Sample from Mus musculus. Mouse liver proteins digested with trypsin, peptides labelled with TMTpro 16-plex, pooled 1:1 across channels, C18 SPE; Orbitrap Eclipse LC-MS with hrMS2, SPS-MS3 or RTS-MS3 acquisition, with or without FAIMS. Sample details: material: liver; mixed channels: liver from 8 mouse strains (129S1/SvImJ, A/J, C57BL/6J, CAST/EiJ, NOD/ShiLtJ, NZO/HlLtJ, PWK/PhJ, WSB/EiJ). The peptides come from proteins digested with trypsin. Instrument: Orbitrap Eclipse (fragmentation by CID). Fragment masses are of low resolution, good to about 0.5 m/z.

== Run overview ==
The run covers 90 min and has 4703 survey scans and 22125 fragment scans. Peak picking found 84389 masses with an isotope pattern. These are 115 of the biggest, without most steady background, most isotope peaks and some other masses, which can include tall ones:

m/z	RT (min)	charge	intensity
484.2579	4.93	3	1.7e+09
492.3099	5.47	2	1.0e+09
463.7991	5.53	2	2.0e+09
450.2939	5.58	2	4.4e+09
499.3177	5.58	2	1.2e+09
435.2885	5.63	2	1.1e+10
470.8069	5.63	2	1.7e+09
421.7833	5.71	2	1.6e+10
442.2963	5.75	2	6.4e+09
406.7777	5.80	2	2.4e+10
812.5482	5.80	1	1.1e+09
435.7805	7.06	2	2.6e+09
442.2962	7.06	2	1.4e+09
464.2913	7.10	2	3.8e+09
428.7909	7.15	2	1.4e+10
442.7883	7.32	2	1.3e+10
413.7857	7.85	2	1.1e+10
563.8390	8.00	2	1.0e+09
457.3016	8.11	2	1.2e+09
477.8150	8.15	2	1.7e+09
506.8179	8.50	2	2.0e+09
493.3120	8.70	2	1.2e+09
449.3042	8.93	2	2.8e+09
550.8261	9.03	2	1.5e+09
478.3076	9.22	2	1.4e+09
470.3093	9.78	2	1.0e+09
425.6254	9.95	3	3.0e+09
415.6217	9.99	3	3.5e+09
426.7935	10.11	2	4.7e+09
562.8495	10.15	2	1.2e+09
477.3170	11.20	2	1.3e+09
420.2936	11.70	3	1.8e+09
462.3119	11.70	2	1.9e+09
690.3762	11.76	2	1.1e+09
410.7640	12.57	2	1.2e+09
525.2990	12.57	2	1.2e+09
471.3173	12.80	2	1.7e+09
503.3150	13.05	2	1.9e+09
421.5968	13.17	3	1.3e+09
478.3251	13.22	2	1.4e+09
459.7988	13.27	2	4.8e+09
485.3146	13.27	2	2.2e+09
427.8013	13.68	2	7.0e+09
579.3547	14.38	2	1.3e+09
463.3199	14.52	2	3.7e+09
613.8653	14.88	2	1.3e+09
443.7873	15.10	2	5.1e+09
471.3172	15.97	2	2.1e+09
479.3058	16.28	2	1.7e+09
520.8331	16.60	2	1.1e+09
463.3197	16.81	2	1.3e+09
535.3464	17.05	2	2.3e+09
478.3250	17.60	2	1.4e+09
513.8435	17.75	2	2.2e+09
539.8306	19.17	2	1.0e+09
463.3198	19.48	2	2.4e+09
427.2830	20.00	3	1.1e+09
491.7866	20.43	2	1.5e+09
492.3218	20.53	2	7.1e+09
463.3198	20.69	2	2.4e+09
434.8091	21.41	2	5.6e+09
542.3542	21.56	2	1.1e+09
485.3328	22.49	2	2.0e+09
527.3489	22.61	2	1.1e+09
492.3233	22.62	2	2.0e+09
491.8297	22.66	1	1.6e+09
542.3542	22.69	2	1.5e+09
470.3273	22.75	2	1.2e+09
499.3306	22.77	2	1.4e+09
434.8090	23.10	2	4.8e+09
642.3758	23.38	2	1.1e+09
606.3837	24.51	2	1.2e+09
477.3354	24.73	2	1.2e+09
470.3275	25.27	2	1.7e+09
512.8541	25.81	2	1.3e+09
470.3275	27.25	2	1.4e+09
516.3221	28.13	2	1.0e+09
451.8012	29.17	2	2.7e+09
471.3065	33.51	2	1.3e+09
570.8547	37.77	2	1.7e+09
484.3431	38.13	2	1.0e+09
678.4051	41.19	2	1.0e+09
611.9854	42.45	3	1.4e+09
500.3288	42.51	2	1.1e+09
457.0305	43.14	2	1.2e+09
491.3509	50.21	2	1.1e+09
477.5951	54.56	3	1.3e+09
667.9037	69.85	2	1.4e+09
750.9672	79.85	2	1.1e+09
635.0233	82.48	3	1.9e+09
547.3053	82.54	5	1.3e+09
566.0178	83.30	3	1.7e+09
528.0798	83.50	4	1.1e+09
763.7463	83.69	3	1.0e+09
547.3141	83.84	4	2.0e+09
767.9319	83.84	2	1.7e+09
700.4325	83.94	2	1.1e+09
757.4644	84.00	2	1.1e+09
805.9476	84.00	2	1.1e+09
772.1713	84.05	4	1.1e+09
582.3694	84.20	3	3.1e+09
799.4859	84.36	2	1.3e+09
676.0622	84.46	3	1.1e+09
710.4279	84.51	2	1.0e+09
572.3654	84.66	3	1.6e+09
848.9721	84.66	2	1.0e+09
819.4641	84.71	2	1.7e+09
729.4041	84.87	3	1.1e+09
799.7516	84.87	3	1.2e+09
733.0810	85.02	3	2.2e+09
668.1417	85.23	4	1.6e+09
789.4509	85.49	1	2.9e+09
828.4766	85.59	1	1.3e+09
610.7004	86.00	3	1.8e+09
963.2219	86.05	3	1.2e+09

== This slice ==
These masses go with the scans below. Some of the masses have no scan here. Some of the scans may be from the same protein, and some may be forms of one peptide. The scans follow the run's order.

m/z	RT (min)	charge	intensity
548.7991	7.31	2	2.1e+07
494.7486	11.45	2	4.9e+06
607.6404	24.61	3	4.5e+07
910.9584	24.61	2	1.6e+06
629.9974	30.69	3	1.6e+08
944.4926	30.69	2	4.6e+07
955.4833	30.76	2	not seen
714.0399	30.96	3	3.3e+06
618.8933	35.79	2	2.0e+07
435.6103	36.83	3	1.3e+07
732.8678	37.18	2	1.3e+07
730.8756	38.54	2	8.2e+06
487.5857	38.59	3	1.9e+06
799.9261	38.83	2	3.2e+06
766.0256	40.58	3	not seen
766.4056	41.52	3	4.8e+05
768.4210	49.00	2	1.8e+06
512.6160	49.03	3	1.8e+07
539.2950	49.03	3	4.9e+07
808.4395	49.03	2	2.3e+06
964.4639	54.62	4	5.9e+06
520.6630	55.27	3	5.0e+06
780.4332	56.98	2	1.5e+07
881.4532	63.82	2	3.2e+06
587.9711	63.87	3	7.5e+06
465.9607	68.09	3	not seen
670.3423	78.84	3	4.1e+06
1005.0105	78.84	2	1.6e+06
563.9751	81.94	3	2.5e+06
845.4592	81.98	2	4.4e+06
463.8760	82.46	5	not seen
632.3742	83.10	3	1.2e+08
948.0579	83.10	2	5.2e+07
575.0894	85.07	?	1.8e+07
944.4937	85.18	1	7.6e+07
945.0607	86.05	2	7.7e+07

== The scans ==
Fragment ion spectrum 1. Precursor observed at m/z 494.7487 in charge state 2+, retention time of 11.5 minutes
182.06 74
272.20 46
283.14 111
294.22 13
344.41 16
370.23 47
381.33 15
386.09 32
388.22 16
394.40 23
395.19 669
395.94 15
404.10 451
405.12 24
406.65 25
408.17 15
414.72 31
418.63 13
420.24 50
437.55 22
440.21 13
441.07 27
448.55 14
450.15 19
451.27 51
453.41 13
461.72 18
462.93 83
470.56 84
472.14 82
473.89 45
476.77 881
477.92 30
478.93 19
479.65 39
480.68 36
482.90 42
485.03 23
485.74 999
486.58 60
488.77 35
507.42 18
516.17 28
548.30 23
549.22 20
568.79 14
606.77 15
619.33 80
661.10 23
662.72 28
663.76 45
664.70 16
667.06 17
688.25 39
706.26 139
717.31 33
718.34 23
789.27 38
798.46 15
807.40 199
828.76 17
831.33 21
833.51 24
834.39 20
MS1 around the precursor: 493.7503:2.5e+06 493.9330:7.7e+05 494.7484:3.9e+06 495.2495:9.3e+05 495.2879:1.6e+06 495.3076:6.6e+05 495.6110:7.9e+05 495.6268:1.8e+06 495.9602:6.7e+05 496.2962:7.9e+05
Top hit: [+304.2071]-DAGASTY, 95%
From: Carboxylesterase 1D (Ces1d, Q8VCT4)
Ions assigned: 182.06 (y1) | 283.14 (y2) | 370.23 (y3) | 420.24 (b1) | 485.74 (p-H2O++) | 548.30 (b3) | 619.33 (b4) | 706.26 (b5) | 807.40 (b6)

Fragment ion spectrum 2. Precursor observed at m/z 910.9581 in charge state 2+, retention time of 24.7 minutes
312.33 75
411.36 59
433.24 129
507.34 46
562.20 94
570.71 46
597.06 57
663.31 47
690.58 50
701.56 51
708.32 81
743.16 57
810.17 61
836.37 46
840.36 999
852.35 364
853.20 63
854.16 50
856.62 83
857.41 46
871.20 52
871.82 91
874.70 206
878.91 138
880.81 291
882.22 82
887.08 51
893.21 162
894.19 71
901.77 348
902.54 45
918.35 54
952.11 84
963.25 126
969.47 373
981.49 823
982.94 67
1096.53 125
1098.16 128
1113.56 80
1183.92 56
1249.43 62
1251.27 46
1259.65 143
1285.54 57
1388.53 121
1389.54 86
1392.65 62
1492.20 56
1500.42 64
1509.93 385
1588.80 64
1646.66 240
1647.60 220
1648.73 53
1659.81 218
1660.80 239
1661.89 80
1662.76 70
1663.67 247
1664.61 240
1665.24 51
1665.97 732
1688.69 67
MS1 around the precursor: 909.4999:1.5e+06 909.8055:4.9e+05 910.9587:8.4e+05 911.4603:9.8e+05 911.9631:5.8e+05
Top hit: [+304.2071]-QEYDESGPSIVHR, 99%
From: Actin, cytoplasmic 2 (Actg1, P63260) (or a close relative)
Ions assigned: 312.33 (y2) | 411.36 (y3) | 433.24 (b1) | 507.34 (y4-NH3) | 562.20 (b2) | 708.32 (y6 or b3-NH3) | 840.36 (b4) | 852.35 (y8) | 853.20 (y8 iso1) | 901.77 (p-H2O++) | 969.47 (b5) | 981.49 (y9) | 1096.53 (y10) | 1113.56 (b7) | 1259.65 (y11) | 1388.53 (y12) | 1389.54 (y12 iso1) | 1392.65 (b10-H2O) | 1509.93 (b11) | 1646.66 (b12) | 1647.60 (b12 iso1)

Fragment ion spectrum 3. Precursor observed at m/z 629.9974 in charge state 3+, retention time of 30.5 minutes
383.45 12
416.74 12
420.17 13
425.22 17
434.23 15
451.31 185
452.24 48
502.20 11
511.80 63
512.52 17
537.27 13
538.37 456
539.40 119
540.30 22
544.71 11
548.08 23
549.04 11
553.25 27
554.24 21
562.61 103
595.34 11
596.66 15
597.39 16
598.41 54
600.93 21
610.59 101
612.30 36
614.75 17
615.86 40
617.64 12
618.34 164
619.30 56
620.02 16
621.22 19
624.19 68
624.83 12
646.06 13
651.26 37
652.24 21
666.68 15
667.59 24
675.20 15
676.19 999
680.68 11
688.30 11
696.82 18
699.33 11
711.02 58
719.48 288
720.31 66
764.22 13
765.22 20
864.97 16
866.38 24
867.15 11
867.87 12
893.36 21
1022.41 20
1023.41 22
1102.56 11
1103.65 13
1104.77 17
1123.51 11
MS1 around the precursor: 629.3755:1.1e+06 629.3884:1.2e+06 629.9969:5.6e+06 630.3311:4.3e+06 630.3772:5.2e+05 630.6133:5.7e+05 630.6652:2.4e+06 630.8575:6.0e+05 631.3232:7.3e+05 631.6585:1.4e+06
Top hit: [+304.2071]-DGASEEETNLSK[+304.2071], 99%
From: Carboxylesterase 1D (Ces1d, Q8VCT4)
Ions assigned: 451.31 (y1) | 452.24 (y1 iso1) | 511.80 (b7++) | 538.37 (y2) | 539.40 (y2 iso1) | 548.08 (b3) | 549.04 (b3 iso1) | 553.25 (b8-H2O++) | 562.61 (y7++ or b8++) | 610.59 (b9-H2O++ or b9-NH3++) | 618.34 (y8-H2O++) | 651.26 (y3) | 676.19 (b10++) | 719.48 (b11++) | 765.22 (y4) | 866.38 (y5) | 893.36 (b6)

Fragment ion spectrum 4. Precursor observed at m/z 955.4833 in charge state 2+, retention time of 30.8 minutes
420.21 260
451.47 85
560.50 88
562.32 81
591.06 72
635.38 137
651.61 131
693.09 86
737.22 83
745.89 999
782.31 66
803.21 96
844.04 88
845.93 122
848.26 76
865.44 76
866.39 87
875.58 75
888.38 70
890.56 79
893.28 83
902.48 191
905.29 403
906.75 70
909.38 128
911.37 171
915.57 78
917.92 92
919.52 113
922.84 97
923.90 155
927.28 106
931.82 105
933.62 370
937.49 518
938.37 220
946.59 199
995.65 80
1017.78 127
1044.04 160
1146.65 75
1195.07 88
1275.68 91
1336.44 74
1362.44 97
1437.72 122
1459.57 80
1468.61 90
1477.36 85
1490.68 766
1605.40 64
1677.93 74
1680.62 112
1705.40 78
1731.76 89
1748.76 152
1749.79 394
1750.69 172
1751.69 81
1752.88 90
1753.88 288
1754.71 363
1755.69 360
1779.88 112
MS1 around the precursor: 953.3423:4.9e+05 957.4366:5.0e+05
Relative to scan 3, the neutral mass is about 21.98 Da heavier. Shared peaks include scan 3's b6, y1, y3 and y5.
Top hit: [+304.2071]-DGASEEETNLSK[+304.2071] with a sodium ion in place of a proton (+21.982 Da); the site is not settled, 90%
From: Carboxylesterase 1D (Ces1d, Q8VCT4)
Ions assigned: 420.21 (b1) | 451.47 (y1) | 635.38 (b4) | 651.61 (y3) | 745.89 (y11++) | 865.44 (a6) | 866.39 (y5) | 875.58 (b6-H2O) | 893.28 (b6) | 946.59 (p-H2O++) | 1017.78 (y6) | 1146.65 (y7) | 1275.68 (y8) | 1362.44 (y9) | 1459.57 (b11) | 1490.68 (y11)

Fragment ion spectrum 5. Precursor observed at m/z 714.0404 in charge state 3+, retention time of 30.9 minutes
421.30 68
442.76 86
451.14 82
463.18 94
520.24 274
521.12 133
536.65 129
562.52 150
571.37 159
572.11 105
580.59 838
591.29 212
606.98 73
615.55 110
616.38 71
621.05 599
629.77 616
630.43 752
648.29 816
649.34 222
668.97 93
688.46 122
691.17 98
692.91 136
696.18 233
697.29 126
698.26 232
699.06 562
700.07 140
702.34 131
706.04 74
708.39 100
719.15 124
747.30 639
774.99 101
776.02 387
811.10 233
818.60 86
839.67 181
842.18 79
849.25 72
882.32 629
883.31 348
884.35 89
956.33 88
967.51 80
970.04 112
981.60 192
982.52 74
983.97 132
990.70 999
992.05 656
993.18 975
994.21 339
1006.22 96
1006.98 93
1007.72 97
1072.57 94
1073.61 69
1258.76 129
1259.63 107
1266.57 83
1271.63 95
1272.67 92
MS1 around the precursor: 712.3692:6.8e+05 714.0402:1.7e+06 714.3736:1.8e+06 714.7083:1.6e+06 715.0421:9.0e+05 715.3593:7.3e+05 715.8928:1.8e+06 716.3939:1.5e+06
Top hit: [+304.2071]-VRPAS[+27.9949]SAASVYAGAGGSGSR, 45%; [+304.2071]-VRPASS[+27.9949]AASVYAGAGGSGSR, 15%; none of these, 40%
The doubt is over which residue is modified.
From: Keratin, type I cytoskeletal 18 (Krt18, P05784) (or a close relative), if the peptide is right
Ions assigned, assuming the first: 463.18 (y5) | 520.24 (y6) | 580.59 (b9++) | 591.29 (y7) | 621.05 (b10-H2O++) | 629.77 (b10++) | 648.29 (y8) | 702.34 (y9-NH3 or b11-H2O++) | 747.30 (b12++) | 811.10 (b14++) | 839.67 (b15++) | 882.32 (y10) | 883.31 (y10 iso1) | 981.60 (y11) | 982.52 (y11 iso1) | 983.97 (b19++) | 1072.57 (b8) | 1073.61 (b8 iso1) | 1258.76 (b10) | 1259.63 (b10 iso1)

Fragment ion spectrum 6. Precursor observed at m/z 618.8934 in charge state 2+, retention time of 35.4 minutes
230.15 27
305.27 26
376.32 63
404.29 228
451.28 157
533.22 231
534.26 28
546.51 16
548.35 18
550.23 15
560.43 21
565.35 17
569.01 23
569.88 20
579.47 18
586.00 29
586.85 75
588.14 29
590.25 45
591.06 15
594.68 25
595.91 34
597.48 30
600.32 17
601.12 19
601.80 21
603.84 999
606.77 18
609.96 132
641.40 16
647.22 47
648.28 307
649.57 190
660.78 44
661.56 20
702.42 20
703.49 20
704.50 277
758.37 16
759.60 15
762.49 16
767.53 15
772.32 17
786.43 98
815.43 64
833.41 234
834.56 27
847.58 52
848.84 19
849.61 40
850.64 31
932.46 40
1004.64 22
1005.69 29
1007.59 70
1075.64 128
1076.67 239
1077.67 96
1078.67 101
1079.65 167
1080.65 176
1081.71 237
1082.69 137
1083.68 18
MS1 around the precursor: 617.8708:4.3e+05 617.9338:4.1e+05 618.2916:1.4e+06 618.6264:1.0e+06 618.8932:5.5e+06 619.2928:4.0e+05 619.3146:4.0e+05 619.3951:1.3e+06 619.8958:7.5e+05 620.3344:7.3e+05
Top hit: unidentified

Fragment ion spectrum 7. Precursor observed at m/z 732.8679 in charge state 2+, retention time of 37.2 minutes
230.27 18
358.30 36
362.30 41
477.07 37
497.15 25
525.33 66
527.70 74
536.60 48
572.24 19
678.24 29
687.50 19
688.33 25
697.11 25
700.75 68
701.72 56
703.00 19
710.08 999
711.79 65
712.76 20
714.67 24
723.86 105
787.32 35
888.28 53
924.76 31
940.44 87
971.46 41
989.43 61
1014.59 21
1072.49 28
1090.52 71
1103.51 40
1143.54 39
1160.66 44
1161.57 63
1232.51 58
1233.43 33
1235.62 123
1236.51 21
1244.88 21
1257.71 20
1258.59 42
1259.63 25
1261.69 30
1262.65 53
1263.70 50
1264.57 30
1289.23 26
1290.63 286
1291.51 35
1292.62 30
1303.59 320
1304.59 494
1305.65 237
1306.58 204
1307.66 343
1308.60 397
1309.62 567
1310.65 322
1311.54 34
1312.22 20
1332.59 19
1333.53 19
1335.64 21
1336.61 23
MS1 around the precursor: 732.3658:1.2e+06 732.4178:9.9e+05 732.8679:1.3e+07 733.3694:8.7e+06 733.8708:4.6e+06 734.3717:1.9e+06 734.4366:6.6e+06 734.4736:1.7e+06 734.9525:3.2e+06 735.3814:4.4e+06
Top hit: [+304.2071]-GYS[+27.9949]FTTTAER, 35%; none of these, 65%
From: Actin, cytoplasmic 2 (Actg1, P63260) (or a close relative), if the peptide is right
Ions assigned: 362.30 (b1) | 525.33 (b2) | 723.86 (p-H2O++) | 787.32 (b4) | 940.44 (y8) | 971.46 (b6-H2O) | 989.43 (b6) | 1072.49 (b7-H2O) | 1090.52 (b7) | 1103.51 (y9) | 1143.54 (b8-H2O) | 1161.57 (b8) | 1262.65 (a9) | 1290.63 (b9) | 1291.51 (b9 iso1)

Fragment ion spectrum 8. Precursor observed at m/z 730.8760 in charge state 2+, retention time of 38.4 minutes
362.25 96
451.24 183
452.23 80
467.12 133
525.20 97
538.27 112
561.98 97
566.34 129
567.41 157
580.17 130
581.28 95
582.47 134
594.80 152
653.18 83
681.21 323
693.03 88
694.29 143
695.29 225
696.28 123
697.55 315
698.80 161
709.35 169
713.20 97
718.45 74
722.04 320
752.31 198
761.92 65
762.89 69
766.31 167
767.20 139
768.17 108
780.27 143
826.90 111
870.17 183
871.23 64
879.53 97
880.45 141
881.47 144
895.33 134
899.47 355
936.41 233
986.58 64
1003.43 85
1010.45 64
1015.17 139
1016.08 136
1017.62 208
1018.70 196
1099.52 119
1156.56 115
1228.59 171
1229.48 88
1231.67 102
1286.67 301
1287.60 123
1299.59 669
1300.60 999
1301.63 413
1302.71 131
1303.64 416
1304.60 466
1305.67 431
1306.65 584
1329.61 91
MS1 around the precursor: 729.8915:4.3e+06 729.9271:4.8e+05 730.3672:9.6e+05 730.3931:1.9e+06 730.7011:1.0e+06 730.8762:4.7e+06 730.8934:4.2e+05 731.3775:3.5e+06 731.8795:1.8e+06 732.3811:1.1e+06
Top hit: [+304.2071]-GYGVAFSNGER, 99%
From: Cytochrome P450 2A12 (Cyp2a12, P56593)
Ions assigned: 362.25 (b1) | 525.20 (b2) | 561.98 (y5) | 582.47 (b3) | 681.21 (b4) | 709.35 (y6) | 722.04 (p-H2O++) | 752.31 (b5) | 780.27 (y7) | 879.53 (y8) | 881.47 (b6-H2O) | 899.47 (b6) | 936.41 (y9) | 986.58 (b7) | 1099.52 (y10) | 1286.67 (b10) | 1287.60 (b10 iso1)

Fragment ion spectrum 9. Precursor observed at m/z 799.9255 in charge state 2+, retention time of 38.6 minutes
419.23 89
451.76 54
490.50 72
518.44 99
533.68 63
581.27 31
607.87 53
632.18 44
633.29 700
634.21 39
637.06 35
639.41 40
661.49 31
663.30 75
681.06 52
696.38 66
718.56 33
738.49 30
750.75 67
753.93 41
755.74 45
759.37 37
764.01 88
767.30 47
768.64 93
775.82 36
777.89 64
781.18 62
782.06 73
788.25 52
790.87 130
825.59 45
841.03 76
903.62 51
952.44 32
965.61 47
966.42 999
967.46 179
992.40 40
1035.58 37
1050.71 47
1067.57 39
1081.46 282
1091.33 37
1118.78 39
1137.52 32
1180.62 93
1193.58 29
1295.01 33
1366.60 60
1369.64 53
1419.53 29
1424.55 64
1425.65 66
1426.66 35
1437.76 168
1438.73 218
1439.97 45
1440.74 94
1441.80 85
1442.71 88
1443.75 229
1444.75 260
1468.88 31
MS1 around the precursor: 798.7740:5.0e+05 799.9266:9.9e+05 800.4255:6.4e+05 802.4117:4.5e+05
Top hit: [+304.2071]-NVN[+0.9840]GVNYASVTR, 75%; [+304.2071]-NVNGVN[+0.9840]YASVTR, 20%
The doubt is over which residue is modified.
From: Cathepsin Z (Ctsz, Q9WUU7)
Ions assigned, assuming the first: 419.23 (b1) | 518.44 (b2) | 633.29 (b3) | 634.21 (b3 iso1) | 696.38 (y6) | 790.87 (p-H2O++) | 966.42 (y9) | 967.46 (y9 iso1) | 1081.46 (y10) | 1137.52 (b8) | 1180.62 (y11) | 1424.55 (b11) | 1425.65 (b11 iso1)

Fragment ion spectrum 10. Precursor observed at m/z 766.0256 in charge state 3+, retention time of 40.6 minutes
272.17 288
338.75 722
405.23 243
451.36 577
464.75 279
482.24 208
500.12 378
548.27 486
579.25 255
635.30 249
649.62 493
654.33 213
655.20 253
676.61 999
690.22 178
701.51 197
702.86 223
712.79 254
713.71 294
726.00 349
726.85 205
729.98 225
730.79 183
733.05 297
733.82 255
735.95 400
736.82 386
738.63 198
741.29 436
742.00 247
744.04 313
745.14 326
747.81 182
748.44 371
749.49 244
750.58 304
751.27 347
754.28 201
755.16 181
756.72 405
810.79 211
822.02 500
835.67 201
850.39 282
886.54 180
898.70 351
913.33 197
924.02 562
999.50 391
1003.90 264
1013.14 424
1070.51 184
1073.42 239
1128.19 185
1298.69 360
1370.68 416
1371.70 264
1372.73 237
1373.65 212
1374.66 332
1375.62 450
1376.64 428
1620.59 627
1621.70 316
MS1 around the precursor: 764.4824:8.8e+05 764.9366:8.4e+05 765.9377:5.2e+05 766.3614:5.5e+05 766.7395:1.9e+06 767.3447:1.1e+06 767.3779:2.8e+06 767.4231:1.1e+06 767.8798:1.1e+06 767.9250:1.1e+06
Top hit: [+304.2071]-DQPGASGDNDDDEPPPLPR, 90%
From: Membrane-associated progesterone receptor component 1 (Pgrmc1, O55022)
Ions assigned: 272.17 (y2) | 338.75 (y6++) | 482.24 (y4) | 548.27 (b2) | 579.25 (y5) | 676.61 (y6) | 690.22 (y12++) | 810.79 (b13++) | 850.39 (b14-H2O++) | 1003.90 (b17-H2O++) | 1013.14 (b17++) | 1620.59 (b13) | 1621.70 (b13 iso1)

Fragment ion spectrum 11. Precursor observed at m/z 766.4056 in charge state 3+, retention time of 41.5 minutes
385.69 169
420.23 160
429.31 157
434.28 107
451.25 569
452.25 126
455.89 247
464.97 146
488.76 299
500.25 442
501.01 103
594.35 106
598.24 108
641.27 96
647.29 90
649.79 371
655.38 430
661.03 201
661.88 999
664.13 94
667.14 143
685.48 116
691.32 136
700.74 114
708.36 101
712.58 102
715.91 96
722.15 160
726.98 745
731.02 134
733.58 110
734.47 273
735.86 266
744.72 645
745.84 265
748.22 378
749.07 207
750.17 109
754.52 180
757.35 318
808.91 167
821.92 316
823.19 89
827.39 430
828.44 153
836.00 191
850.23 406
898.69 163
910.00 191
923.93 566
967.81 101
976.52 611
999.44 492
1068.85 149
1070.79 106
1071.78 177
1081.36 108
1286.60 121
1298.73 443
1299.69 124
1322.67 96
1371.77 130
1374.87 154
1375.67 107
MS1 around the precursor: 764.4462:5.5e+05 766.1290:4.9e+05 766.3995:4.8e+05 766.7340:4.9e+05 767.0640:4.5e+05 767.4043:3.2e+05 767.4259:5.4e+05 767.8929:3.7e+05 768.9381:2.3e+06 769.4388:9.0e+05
Top hit: [+304.2071]-THQVSAAPTS[+27.9949]SAGDGFK[+304.2071], 35%; [+304.2071]-THQVSAAPTSS[+27.9949]AGDGFK[+304.2071], 25%; [+304.2071]-THQVSAAPT[+27.9949]SSAGDGFK[+304.2071], 25%
The doubt is over which residue is modified.
From: Sterol carrier protein 2 (Scp2, P32020)
Ions assigned, assuming the first: 385.69 (b4++ or y4++) | 429.31 (b5++) | 434.28 (y1-NH3) | 451.25 (y1) | 452.25 (y1 iso1) | 464.97 (b6++) | 500.25 (b7++) | 598.24 (y2) | 649.79 (y10++) | 655.38 (y3) | 685.48 (y11++) | 691.32 (b11-H2O++) | 726.98 (b12-H2O++) | 735.86 (b12++) | 821.92 (b14++) | 827.39 (y5) | 828.44 (y5 iso1) | 850.23 (b15++) | 923.93 (b16++) | 999.44 (b7) | 1298.73 (y10) | 1299.69 (y10 iso1)

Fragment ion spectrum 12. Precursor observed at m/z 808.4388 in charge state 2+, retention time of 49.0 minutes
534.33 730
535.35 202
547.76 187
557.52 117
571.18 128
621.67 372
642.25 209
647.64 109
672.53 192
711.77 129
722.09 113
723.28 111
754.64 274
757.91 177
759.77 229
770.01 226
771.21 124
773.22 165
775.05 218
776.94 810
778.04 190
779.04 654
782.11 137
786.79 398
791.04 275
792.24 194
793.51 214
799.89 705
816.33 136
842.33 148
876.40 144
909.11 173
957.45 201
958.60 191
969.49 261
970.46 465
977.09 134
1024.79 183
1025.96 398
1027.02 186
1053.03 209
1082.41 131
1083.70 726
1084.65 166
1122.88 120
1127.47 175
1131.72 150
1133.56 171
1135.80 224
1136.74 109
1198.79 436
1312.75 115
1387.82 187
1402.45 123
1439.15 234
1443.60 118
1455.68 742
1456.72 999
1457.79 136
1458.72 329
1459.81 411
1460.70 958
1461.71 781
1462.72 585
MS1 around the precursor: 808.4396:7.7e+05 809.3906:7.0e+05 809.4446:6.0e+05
Top hit: [+304.2071]-NDIGATVHELSR, 90%
From: Phenylalanine-4-hydroxylase (Pah, P16331)
Ions assigned: 534.33 (b2) | 535.35 (b2 iso1) | 876.40 (b6) | 957.45 (b7-H2O) | 969.49 (y9) | 1082.41 (y10)

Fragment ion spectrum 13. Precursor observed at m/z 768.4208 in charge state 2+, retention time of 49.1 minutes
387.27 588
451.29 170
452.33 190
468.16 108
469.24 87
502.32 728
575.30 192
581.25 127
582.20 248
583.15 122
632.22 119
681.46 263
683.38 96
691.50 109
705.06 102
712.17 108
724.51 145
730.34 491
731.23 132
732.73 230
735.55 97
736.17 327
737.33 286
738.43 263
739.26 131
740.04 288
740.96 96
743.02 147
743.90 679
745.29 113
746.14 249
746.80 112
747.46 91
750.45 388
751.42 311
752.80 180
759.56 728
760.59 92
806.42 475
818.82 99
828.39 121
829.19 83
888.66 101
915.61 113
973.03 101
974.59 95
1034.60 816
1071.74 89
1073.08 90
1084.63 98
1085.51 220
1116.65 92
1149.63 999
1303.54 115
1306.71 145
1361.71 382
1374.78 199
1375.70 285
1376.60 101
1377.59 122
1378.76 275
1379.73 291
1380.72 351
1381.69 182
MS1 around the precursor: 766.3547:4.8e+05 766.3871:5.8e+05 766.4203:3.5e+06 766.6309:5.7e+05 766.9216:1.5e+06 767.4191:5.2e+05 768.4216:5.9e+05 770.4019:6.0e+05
Top hit: [+304.2071]-TREDLDDLVR, 99%
From: L-xylulose reductase (Dcxr, Q91X52)
Ions assigned: 387.27 (y3) | 502.32 (y4) | 691.50 (b3) | 730.34 (y6) | 731.23 (y6 iso1) | 759.56 (p-H2O++) | 806.42 (b4) | 828.39 (y7-NH3) | 829.19 (y7-NH3 iso1) | 974.59 (y8) | 1034.60 (b6) | 1149.63 (b7) | 1361.71 (b9)

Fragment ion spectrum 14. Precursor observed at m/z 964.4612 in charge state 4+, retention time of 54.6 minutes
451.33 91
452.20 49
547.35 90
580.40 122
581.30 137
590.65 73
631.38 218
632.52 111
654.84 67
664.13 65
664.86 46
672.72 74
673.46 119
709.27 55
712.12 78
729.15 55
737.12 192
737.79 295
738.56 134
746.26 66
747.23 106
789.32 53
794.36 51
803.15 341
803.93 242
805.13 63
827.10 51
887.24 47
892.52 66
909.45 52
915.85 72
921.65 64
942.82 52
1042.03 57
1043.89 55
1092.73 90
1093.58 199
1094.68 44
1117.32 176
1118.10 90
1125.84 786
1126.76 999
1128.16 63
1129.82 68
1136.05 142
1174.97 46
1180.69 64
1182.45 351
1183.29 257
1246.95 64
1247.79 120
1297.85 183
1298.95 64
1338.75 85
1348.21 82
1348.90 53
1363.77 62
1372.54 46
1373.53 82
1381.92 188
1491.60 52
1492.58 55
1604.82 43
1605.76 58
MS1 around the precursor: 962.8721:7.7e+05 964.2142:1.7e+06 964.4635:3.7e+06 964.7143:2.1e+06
Top hit: [+304.2071]-QADVADQQTTELPAEN[+0.9840]GETENQSPASEEEK[+304.2071], 70%; [+304.2071]-QADVADQQTTELPAENGETEN[+0.9840]QSPASEEEK[+304.2071], 15%; none of these, 15%
The doubt is over which residue is modified.
From: Non-histone chromosomal protein HMG-14 (Hmgn1, P18608)
Ions assigned, assuming the first: 451.33 (y1) | 547.35 (y7++) | 580.40 (y2) | 631.38 (b9++) | 654.84 (y9++) | 709.27 (y3) | 789.32 (b5) | 803.15 (b12++) | 827.10 (y12++) | 1042.03 (y16++) | 1093.58 (y7) | 1094.68 (y7 iso1) | 1125.84 (y18++) | 1180.69 (y8) | 1182.45 (y19++) | 1246.95 (y20++) | 1297.85 (y21++) | 1348.21 (y22++) | 1381.92 (b23++) | 1491.60 (b11) | 1492.58 (b11 iso1) | 1604.82 (b12)

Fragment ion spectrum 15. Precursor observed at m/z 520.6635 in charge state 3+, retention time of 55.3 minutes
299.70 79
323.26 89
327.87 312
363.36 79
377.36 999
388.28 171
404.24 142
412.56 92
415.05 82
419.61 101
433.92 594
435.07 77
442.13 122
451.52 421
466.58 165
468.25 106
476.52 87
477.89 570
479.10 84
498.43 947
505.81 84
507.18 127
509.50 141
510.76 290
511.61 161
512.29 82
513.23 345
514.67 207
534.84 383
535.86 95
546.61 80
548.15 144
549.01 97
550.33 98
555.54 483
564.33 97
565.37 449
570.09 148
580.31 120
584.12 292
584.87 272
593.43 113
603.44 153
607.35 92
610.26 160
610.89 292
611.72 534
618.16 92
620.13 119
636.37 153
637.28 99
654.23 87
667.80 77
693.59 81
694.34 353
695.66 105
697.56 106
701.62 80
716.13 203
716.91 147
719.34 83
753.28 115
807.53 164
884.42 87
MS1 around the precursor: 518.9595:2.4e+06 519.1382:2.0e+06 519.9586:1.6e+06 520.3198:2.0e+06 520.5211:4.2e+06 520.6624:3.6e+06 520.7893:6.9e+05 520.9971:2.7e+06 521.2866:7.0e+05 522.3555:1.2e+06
Top hit: [+304.2071]-HVLVIENK[+304.2071], 99%
From: Lysosomal alpha-mannosidase (Man2b1, O09159)
Ions assigned: 327.87 (b3++) | 377.36 (b4++) | 404.24 (y4++) | 433.92 (b5++) | 451.52 (y1) | 498.43 (b6++) | 513.23 (a2) | 555.54 (b7++) | 565.37 (y2) | 694.34 (y3) | 807.53 (y4)

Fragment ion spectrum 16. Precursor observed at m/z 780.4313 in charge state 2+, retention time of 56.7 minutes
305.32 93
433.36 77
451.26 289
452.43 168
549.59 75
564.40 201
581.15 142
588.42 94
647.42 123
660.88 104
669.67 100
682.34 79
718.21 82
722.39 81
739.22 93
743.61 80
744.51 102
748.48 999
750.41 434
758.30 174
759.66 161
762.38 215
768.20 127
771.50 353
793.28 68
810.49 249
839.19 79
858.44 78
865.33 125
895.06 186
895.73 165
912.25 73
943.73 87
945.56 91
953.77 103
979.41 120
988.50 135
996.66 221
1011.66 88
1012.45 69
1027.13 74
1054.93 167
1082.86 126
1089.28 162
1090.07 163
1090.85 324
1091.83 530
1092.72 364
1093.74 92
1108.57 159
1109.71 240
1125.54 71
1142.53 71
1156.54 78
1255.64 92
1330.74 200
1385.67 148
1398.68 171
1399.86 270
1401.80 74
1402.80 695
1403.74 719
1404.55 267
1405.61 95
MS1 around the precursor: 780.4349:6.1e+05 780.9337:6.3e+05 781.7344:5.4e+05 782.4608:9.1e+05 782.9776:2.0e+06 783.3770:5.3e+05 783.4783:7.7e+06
Top hit: [+304.2071]-FENDGELK[+304.2071], 98%
From: a variant or close relative of Solute carrier organic anion transporter family member 1A1 (Slco1a1, Q9QXZ6)
Ions assigned: 451.26 (y1) | 564.40 (y2) | 750.41 (y4) | 771.50 (p-H2O++) | 793.28 (b4-NH3) | 810.49 (b4) | 865.33 (y5) | 979.41 (y6 or b6-NH3) | 996.66 (b6) | 1108.57 (y7) | 1109.71 (b7)

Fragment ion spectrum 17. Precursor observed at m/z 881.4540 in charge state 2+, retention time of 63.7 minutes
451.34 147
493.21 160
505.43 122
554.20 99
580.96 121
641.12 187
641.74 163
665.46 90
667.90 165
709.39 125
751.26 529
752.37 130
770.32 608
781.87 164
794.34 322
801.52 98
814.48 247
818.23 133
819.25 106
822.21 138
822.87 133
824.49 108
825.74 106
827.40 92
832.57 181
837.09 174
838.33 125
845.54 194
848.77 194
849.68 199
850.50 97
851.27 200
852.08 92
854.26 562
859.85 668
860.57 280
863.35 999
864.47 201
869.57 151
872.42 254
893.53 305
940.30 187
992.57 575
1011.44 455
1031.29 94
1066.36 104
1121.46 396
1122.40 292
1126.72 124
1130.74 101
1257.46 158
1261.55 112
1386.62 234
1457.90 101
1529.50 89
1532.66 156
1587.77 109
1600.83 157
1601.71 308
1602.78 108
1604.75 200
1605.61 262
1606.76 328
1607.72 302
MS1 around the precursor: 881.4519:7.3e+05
Top hit: [+304.2071]-AEMDAAVESCK[+304.2071], 99%
From: Methylmalonate-semialdehyde/malonate-semialdehyde dehydrogenase [acylating], mitochondrial (Aldh6a1, Q9EQ20)
Ions assigned: 451.34 (y1) | 554.20 (y2) | 751.26 (b4) | 770.32 (y4) | 822.21 (b5) | 872.42 (p-H2O++) | 893.53 (b6) | 940.30 (y6) | 992.57 (b7) | 1011.44 (y7) | 1121.46 (b8) | 1122.40 (b8 iso1) | 1257.46 (y9) | 1386.62 (y10)

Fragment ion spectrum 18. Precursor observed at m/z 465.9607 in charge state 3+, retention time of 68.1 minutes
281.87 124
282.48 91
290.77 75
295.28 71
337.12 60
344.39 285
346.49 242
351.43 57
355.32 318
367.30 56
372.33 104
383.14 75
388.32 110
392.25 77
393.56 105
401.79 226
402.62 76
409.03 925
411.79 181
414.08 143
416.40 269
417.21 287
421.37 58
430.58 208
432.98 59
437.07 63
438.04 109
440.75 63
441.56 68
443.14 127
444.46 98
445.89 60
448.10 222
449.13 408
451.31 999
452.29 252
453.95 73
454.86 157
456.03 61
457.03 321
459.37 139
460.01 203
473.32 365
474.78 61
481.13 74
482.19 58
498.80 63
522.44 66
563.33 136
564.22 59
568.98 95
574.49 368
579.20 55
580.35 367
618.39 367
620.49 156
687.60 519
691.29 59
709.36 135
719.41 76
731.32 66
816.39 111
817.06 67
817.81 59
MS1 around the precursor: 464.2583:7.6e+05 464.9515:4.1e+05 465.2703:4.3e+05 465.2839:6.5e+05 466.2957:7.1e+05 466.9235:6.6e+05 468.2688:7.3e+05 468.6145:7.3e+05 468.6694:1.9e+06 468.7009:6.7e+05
Top hit: [+304.2071]-GLVIEEK[+304.2071], 90%
From: Phosphopantothenate--cysteine ligase (Ppcs, Q8VDG5)
Ions assigned: 344.39 (b4++) | 355.32 (y3++) | 409.03 (b5++) | 411.79 (y4++) | 451.31 (y1) | 452.29 (y1 iso1) | 460.01 (p-H2O+++) | 473.32 (b6++) | 563.33 (y2-NH3) | 564.22 (y2-NH3 iso1) | 574.49 (b3) | 580.35 (y2) | 687.60 (b4) | 709.36 (y3) | 816.39 (b5)

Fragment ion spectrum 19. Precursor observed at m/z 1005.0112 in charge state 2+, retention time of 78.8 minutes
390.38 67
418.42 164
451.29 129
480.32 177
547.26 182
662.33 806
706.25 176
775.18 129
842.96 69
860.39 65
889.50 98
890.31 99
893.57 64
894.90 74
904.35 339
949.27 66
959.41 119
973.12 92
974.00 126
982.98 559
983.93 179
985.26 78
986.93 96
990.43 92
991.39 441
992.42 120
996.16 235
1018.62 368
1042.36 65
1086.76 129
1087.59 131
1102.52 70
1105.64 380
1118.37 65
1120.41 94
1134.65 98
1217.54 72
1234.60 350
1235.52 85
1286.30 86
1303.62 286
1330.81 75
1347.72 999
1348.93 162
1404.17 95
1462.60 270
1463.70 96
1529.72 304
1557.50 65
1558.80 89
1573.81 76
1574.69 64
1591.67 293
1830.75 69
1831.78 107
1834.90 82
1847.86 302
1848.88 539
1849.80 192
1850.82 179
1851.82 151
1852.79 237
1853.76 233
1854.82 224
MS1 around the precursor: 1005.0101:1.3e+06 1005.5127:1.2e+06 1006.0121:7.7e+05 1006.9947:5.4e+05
Top hit: [+304.2071]-LEDINESPTPEGFTR, 99%
From: Cytochrome P450 2A12 (Cyp2a12, P56593)
Ions assigned: 390.38 (a1) | 418.42 (b1) | 480.32 (y4) | 547.26 (b2) | 662.33 (b3) | 706.25 (y6) | 775.18 (b4) | 889.50 (b5) | 904.35 (y8) | 990.43 (a6) | 991.39 (y9) | 992.42 (y9 iso1) | 996.16 (p-H2O++) | 1018.62 (b6) | 1087.59 (b7-H2O) | 1102.52 (y10-H2O) | 1105.64 (b7) | 1120.41 (y10) | 1217.54 (y11-NH3) | 1234.60 (y11) | 1235.52 (y11 iso1) | 1303.62 (b9) | 1347.72 (y12) | 1462.60 (y13) | 1463.70 (y13 iso1) | 1529.72 (b11) | 1558.80 (a12) | 1573.81 (y14-H2O) | 1591.67 (y14) | 1834.90 (b14)

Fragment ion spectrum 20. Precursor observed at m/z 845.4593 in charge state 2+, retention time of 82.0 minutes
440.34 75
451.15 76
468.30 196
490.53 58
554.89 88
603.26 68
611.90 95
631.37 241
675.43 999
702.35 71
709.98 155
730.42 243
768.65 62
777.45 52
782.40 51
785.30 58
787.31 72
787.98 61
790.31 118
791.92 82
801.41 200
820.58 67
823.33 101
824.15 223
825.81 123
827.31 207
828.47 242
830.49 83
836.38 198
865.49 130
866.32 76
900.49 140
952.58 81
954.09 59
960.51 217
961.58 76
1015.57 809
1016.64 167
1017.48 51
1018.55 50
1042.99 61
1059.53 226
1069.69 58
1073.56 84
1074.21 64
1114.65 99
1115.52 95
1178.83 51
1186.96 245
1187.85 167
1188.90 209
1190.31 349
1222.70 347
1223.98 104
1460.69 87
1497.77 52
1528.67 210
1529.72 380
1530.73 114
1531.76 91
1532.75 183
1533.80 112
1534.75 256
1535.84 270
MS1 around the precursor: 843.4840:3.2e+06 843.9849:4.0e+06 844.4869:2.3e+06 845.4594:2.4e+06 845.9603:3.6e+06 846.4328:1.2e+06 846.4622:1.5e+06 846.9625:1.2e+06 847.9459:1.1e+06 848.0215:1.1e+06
Top hit: [+304.2071]-YYVGIDVGTGSVR, 99%
From: FGGY carbohydrate kinase domain-containing protein (Fggy, A2AJL3)
Ions assigned: 440.34 (a1) | 468.30 (b1) | 611.90 (y12++) | 631.37 (b2) | 675.43 (y7) | 702.35 (a3) | 730.42 (b3) | 787.31 (b4) | 790.31 (y8) | 836.38 (p-H2O++) | 900.49 (b5) | 960.51 (y10) | 961.58 (y10 iso1) | 1015.57 (b6) | 1016.64 (b6 iso1) | 1059.53 (y11) | 1114.65 (b7) | 1222.70 (y12) | 1497.77 (b12-H2O)

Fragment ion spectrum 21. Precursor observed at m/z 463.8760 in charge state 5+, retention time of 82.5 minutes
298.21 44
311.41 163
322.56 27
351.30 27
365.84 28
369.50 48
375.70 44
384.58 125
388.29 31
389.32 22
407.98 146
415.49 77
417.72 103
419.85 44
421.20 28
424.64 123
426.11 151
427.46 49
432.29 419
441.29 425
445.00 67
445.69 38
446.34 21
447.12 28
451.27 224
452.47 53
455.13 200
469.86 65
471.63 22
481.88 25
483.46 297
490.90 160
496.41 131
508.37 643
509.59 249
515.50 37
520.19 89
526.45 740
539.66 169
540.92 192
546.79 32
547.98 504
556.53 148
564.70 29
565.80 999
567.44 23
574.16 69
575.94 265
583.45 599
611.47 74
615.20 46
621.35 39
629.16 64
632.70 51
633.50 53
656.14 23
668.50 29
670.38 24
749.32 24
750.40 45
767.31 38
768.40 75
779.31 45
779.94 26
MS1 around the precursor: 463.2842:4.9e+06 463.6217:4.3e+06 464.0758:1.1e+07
Top hit: [+304.2071]-K[+304.2071]LDEAVAEAHLGK[+304.2071] and a sodium ion in place of a proton (+21.982 Da), position not fixed by the fragments, 90%
From: Adenosylhomocysteinase (Ahcy, P50247)
Ions assigned: 311.41 (y3++) | 384.58 (y8+++) | 407.98 (y9+++) | 426.11 (b2++) | 451.27 (y1) | 483.46 (b3++ or y11-H2O+++) | 490.90 (y6++) | 508.37 (y2) | 526.45 (y7++) | 547.98 (b4++) | 565.80 (b10+++) | 575.94 (y8++) | 583.45 (b5++) | 621.35 (y3)

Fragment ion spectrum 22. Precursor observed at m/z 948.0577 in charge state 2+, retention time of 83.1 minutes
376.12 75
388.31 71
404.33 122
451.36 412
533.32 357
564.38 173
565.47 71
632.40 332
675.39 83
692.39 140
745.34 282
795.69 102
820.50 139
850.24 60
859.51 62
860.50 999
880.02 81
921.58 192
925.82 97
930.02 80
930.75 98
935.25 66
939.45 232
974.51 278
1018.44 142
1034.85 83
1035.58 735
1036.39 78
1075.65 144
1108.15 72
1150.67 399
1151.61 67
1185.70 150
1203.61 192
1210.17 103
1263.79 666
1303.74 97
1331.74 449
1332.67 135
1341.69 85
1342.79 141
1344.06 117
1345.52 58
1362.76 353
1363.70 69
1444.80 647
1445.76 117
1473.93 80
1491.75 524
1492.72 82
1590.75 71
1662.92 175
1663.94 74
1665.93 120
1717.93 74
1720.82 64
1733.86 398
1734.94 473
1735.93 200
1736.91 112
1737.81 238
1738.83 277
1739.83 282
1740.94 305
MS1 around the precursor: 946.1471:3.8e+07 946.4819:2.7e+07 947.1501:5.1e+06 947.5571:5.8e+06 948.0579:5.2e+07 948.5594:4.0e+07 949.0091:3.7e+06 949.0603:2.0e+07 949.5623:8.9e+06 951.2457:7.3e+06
Top hit: [+304.2071]-VEVLDNTQQLK[+304.2071], 99%
From: Phenylalanine-4-hydroxylase (Pah, P16331)
Ions assigned: 404.33 (b1) | 451.36 (y1) | 533.32 (b2) | 564.38 (y2) | 565.47 (y2 iso1) | 632.40 (b3) | 675.39 (y3-NH3) | 692.39 (y3) | 745.34 (b4) | 820.50 (y4) | 860.50 (b5) | 921.58 (y5) | 974.51 (b6) | 1035.58 (y6) | 1036.39 (y6 iso1) | 1075.65 (b7) | 1150.67 (y7) | 1151.61 (y7 iso1) | 1185.70 (b8-H2O) | 1203.61 (b8) | 1263.79 (y8) | 1303.74 (a9) | 1331.74 (b9) | 1332.67 (b9 iso1) | 1362.76 (y9) | 1363.70 (y9 iso1) | 1444.80 (b10) | 1445.76 (b10 iso1) | 1491.75 (y10) | 1492.72 (y10 iso1)

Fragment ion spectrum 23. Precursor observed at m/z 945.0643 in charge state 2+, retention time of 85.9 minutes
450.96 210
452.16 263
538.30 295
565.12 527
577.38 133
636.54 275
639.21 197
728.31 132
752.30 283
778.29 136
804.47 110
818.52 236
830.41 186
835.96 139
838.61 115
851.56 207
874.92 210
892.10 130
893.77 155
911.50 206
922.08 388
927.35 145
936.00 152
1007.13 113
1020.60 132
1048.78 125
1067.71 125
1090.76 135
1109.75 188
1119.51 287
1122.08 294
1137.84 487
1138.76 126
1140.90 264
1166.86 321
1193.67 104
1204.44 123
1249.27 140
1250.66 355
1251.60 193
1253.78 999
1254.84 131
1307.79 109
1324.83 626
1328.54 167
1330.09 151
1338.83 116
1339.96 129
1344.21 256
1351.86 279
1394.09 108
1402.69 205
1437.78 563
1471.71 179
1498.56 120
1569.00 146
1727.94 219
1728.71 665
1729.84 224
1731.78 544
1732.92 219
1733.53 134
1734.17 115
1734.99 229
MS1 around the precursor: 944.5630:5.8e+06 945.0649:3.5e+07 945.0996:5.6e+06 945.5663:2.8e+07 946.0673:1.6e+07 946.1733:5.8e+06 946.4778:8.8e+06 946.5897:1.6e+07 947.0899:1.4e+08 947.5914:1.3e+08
Top hit: [+304.2071]-FLASVS[+27.9949]TVLTSK[+304.2071], 30%; [+304.2071]-FIASVS[+27.9949]TVLTSK[+304.2071], 30%; [+304.2071]-FLASVST[+27.9949]VLTSK[+304.2071], 25%
From: Hemoglobin subunit alpha (Hba, P01942) (or a close relative)
Ions assigned, assuming the first: 452.16 (b1) | 538.30 (y2) | 565.12 (b2) | 636.54 (b3) | 639.21 (y3) | 752.30 (y4) | 804.47 (b5-H2O) | 851.56 (y5) | 936.00 (p-H2O++) | 1020.60 (b7-H2O) | 1067.71 (y7) | 1119.51 (b8-H2O) | 1137.84 (b8) | 1138.76 (b8 iso1) | 1166.86 (y8) | 1250.66 (b9) | 1251.60 (b9 iso1) | 1253.78 (y9) | 1254.84 (y9 iso1) | 1324.83 (y10) | 1351.86 (b10) | 1437.78 (y11)

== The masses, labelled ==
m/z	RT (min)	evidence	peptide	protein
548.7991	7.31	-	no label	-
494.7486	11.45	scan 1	[+304.2071]-DAGASTY	Ces1d
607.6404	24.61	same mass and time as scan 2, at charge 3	[+304.2071]-QEYDESGPSIVHR	Actg1 (or a close relative)
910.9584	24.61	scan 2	[+304.2071]-QEYDESGPSIVHR	Actg1 (or a close relative)
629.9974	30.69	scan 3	[+304.2071]-DGASEEETNLSK[+304.2071]	Ces1d
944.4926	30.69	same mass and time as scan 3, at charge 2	[+304.2071]-DGASEEETNLSK[+304.2071]	Ces1d
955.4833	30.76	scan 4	[+304.2071]-DGASEEETNLSK[+304.2071] with a sodium ion in place of a proton (+21.982 Da); the site is not settled	Ces1d
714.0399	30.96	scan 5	[+304.2071]-VRPAS[+27.9949]SAASVYAGAGGSGSR (only a guess)	Krt18 (or a close relative), if the peptide is right
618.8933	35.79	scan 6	no label	-
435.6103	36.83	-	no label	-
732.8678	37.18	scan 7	[+304.2071]-GYS[+27.9949]FTTTAER (only a guess)	Actg1 (or a close relative), if the peptide is right
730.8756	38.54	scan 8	[+304.2071]-GYGVAFSNGER	Cyp2a12
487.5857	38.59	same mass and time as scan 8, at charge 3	[+304.2071]-GYGVAFSNGER	Cyp2a12
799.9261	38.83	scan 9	[+304.2071]-NVN[+0.9840]GVNYASVTR (site uncertain)	Ctsz
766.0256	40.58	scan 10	[+304.2071]-DQPGASGDNDDDEPPPLPR	Pgrmc1
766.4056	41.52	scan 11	[+304.2071]-THQVSAAPTS[+27.9949]SAGDGFK[+304.2071] (site uncertain)	Scp2
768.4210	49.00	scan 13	[+304.2071]-TREDLDDLVR	Dcxr
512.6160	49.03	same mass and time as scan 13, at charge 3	[+304.2071]-TREDLDDLVR	Dcxr
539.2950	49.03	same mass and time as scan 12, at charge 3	[+304.2071]-NDIGATVHELSR	Pah
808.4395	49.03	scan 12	[+304.2071]-NDIGATVHELSR	Pah
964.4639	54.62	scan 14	[+304.2071]-QADVADQQTTELPAEN[+0.9840]GETENQSPASEEEK[+304.2071] (site uncertain)	Hmgn1
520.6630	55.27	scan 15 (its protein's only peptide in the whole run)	[+304.2071]-HVLVIENK[+304.2071]	Man2b1 (rests on one peptide)
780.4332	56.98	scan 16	[+304.2071]-FENDGELK[+304.2071]	a variant or close relative of Slco1a1
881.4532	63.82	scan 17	[+304.2071]-AEMDAAVESCK[+304.2071]	Aldh6a1
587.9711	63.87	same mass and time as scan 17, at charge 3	[+304.2071]-AEMDAAVESCK[+304.2071]	Aldh6a1
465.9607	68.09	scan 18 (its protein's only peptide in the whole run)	[+304.2071]-GLVIEEK[+304.2071]	Ppcs (rests on one peptide)
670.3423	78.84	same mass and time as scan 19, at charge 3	[+304.2071]-LEDINESPTPEGFTR	Cyp2a12
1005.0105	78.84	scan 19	[+304.2071]-LEDINESPTPEGFTR	Cyp2a12
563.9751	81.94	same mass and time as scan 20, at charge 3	[+304.2071]-YYVGIDVGTGSVR	Fggy
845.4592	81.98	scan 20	[+304.2071]-YYVGIDVGTGSVR	Fggy
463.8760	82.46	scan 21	[+304.2071]-K[+304.2071]LDEAVAEAHLGK[+304.2071] + a sodium ion in place of a proton (+21.982 Da) (site open)	Ahcy
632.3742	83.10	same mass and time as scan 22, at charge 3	[+304.2071]-VEVLDNTQQLK[+304.2071]	Pah
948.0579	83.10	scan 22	[+304.2071]-VEVLDNTQQLK[+304.2071]	Pah
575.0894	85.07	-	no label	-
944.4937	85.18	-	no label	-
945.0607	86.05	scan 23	[+304.2071]-FLASVS[+27.9949]TVLTSK[+304.2071] (site uncertain)	Hba (or a close relative)

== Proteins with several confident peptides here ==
- Scans 1, 3 and 4: 2 peptides of Carboxylesterase 1D (Ces1d, Q8VCT4). These scans cover residues 437-443 and 481-492 of its 565 residues.
- Scans 8 and 19: 2 peptides of Cytochrome P450 2A12 (Cyp2a12, P56593). These scans cover residues 112-122 and 466-480 of its 492 residues.
- Scans 12 and 22: 2 peptides of Phenylalanine-4-hydroxylase (Pah, P16331). These scans cover residues 100-111 and 421-431 of its 453 residues.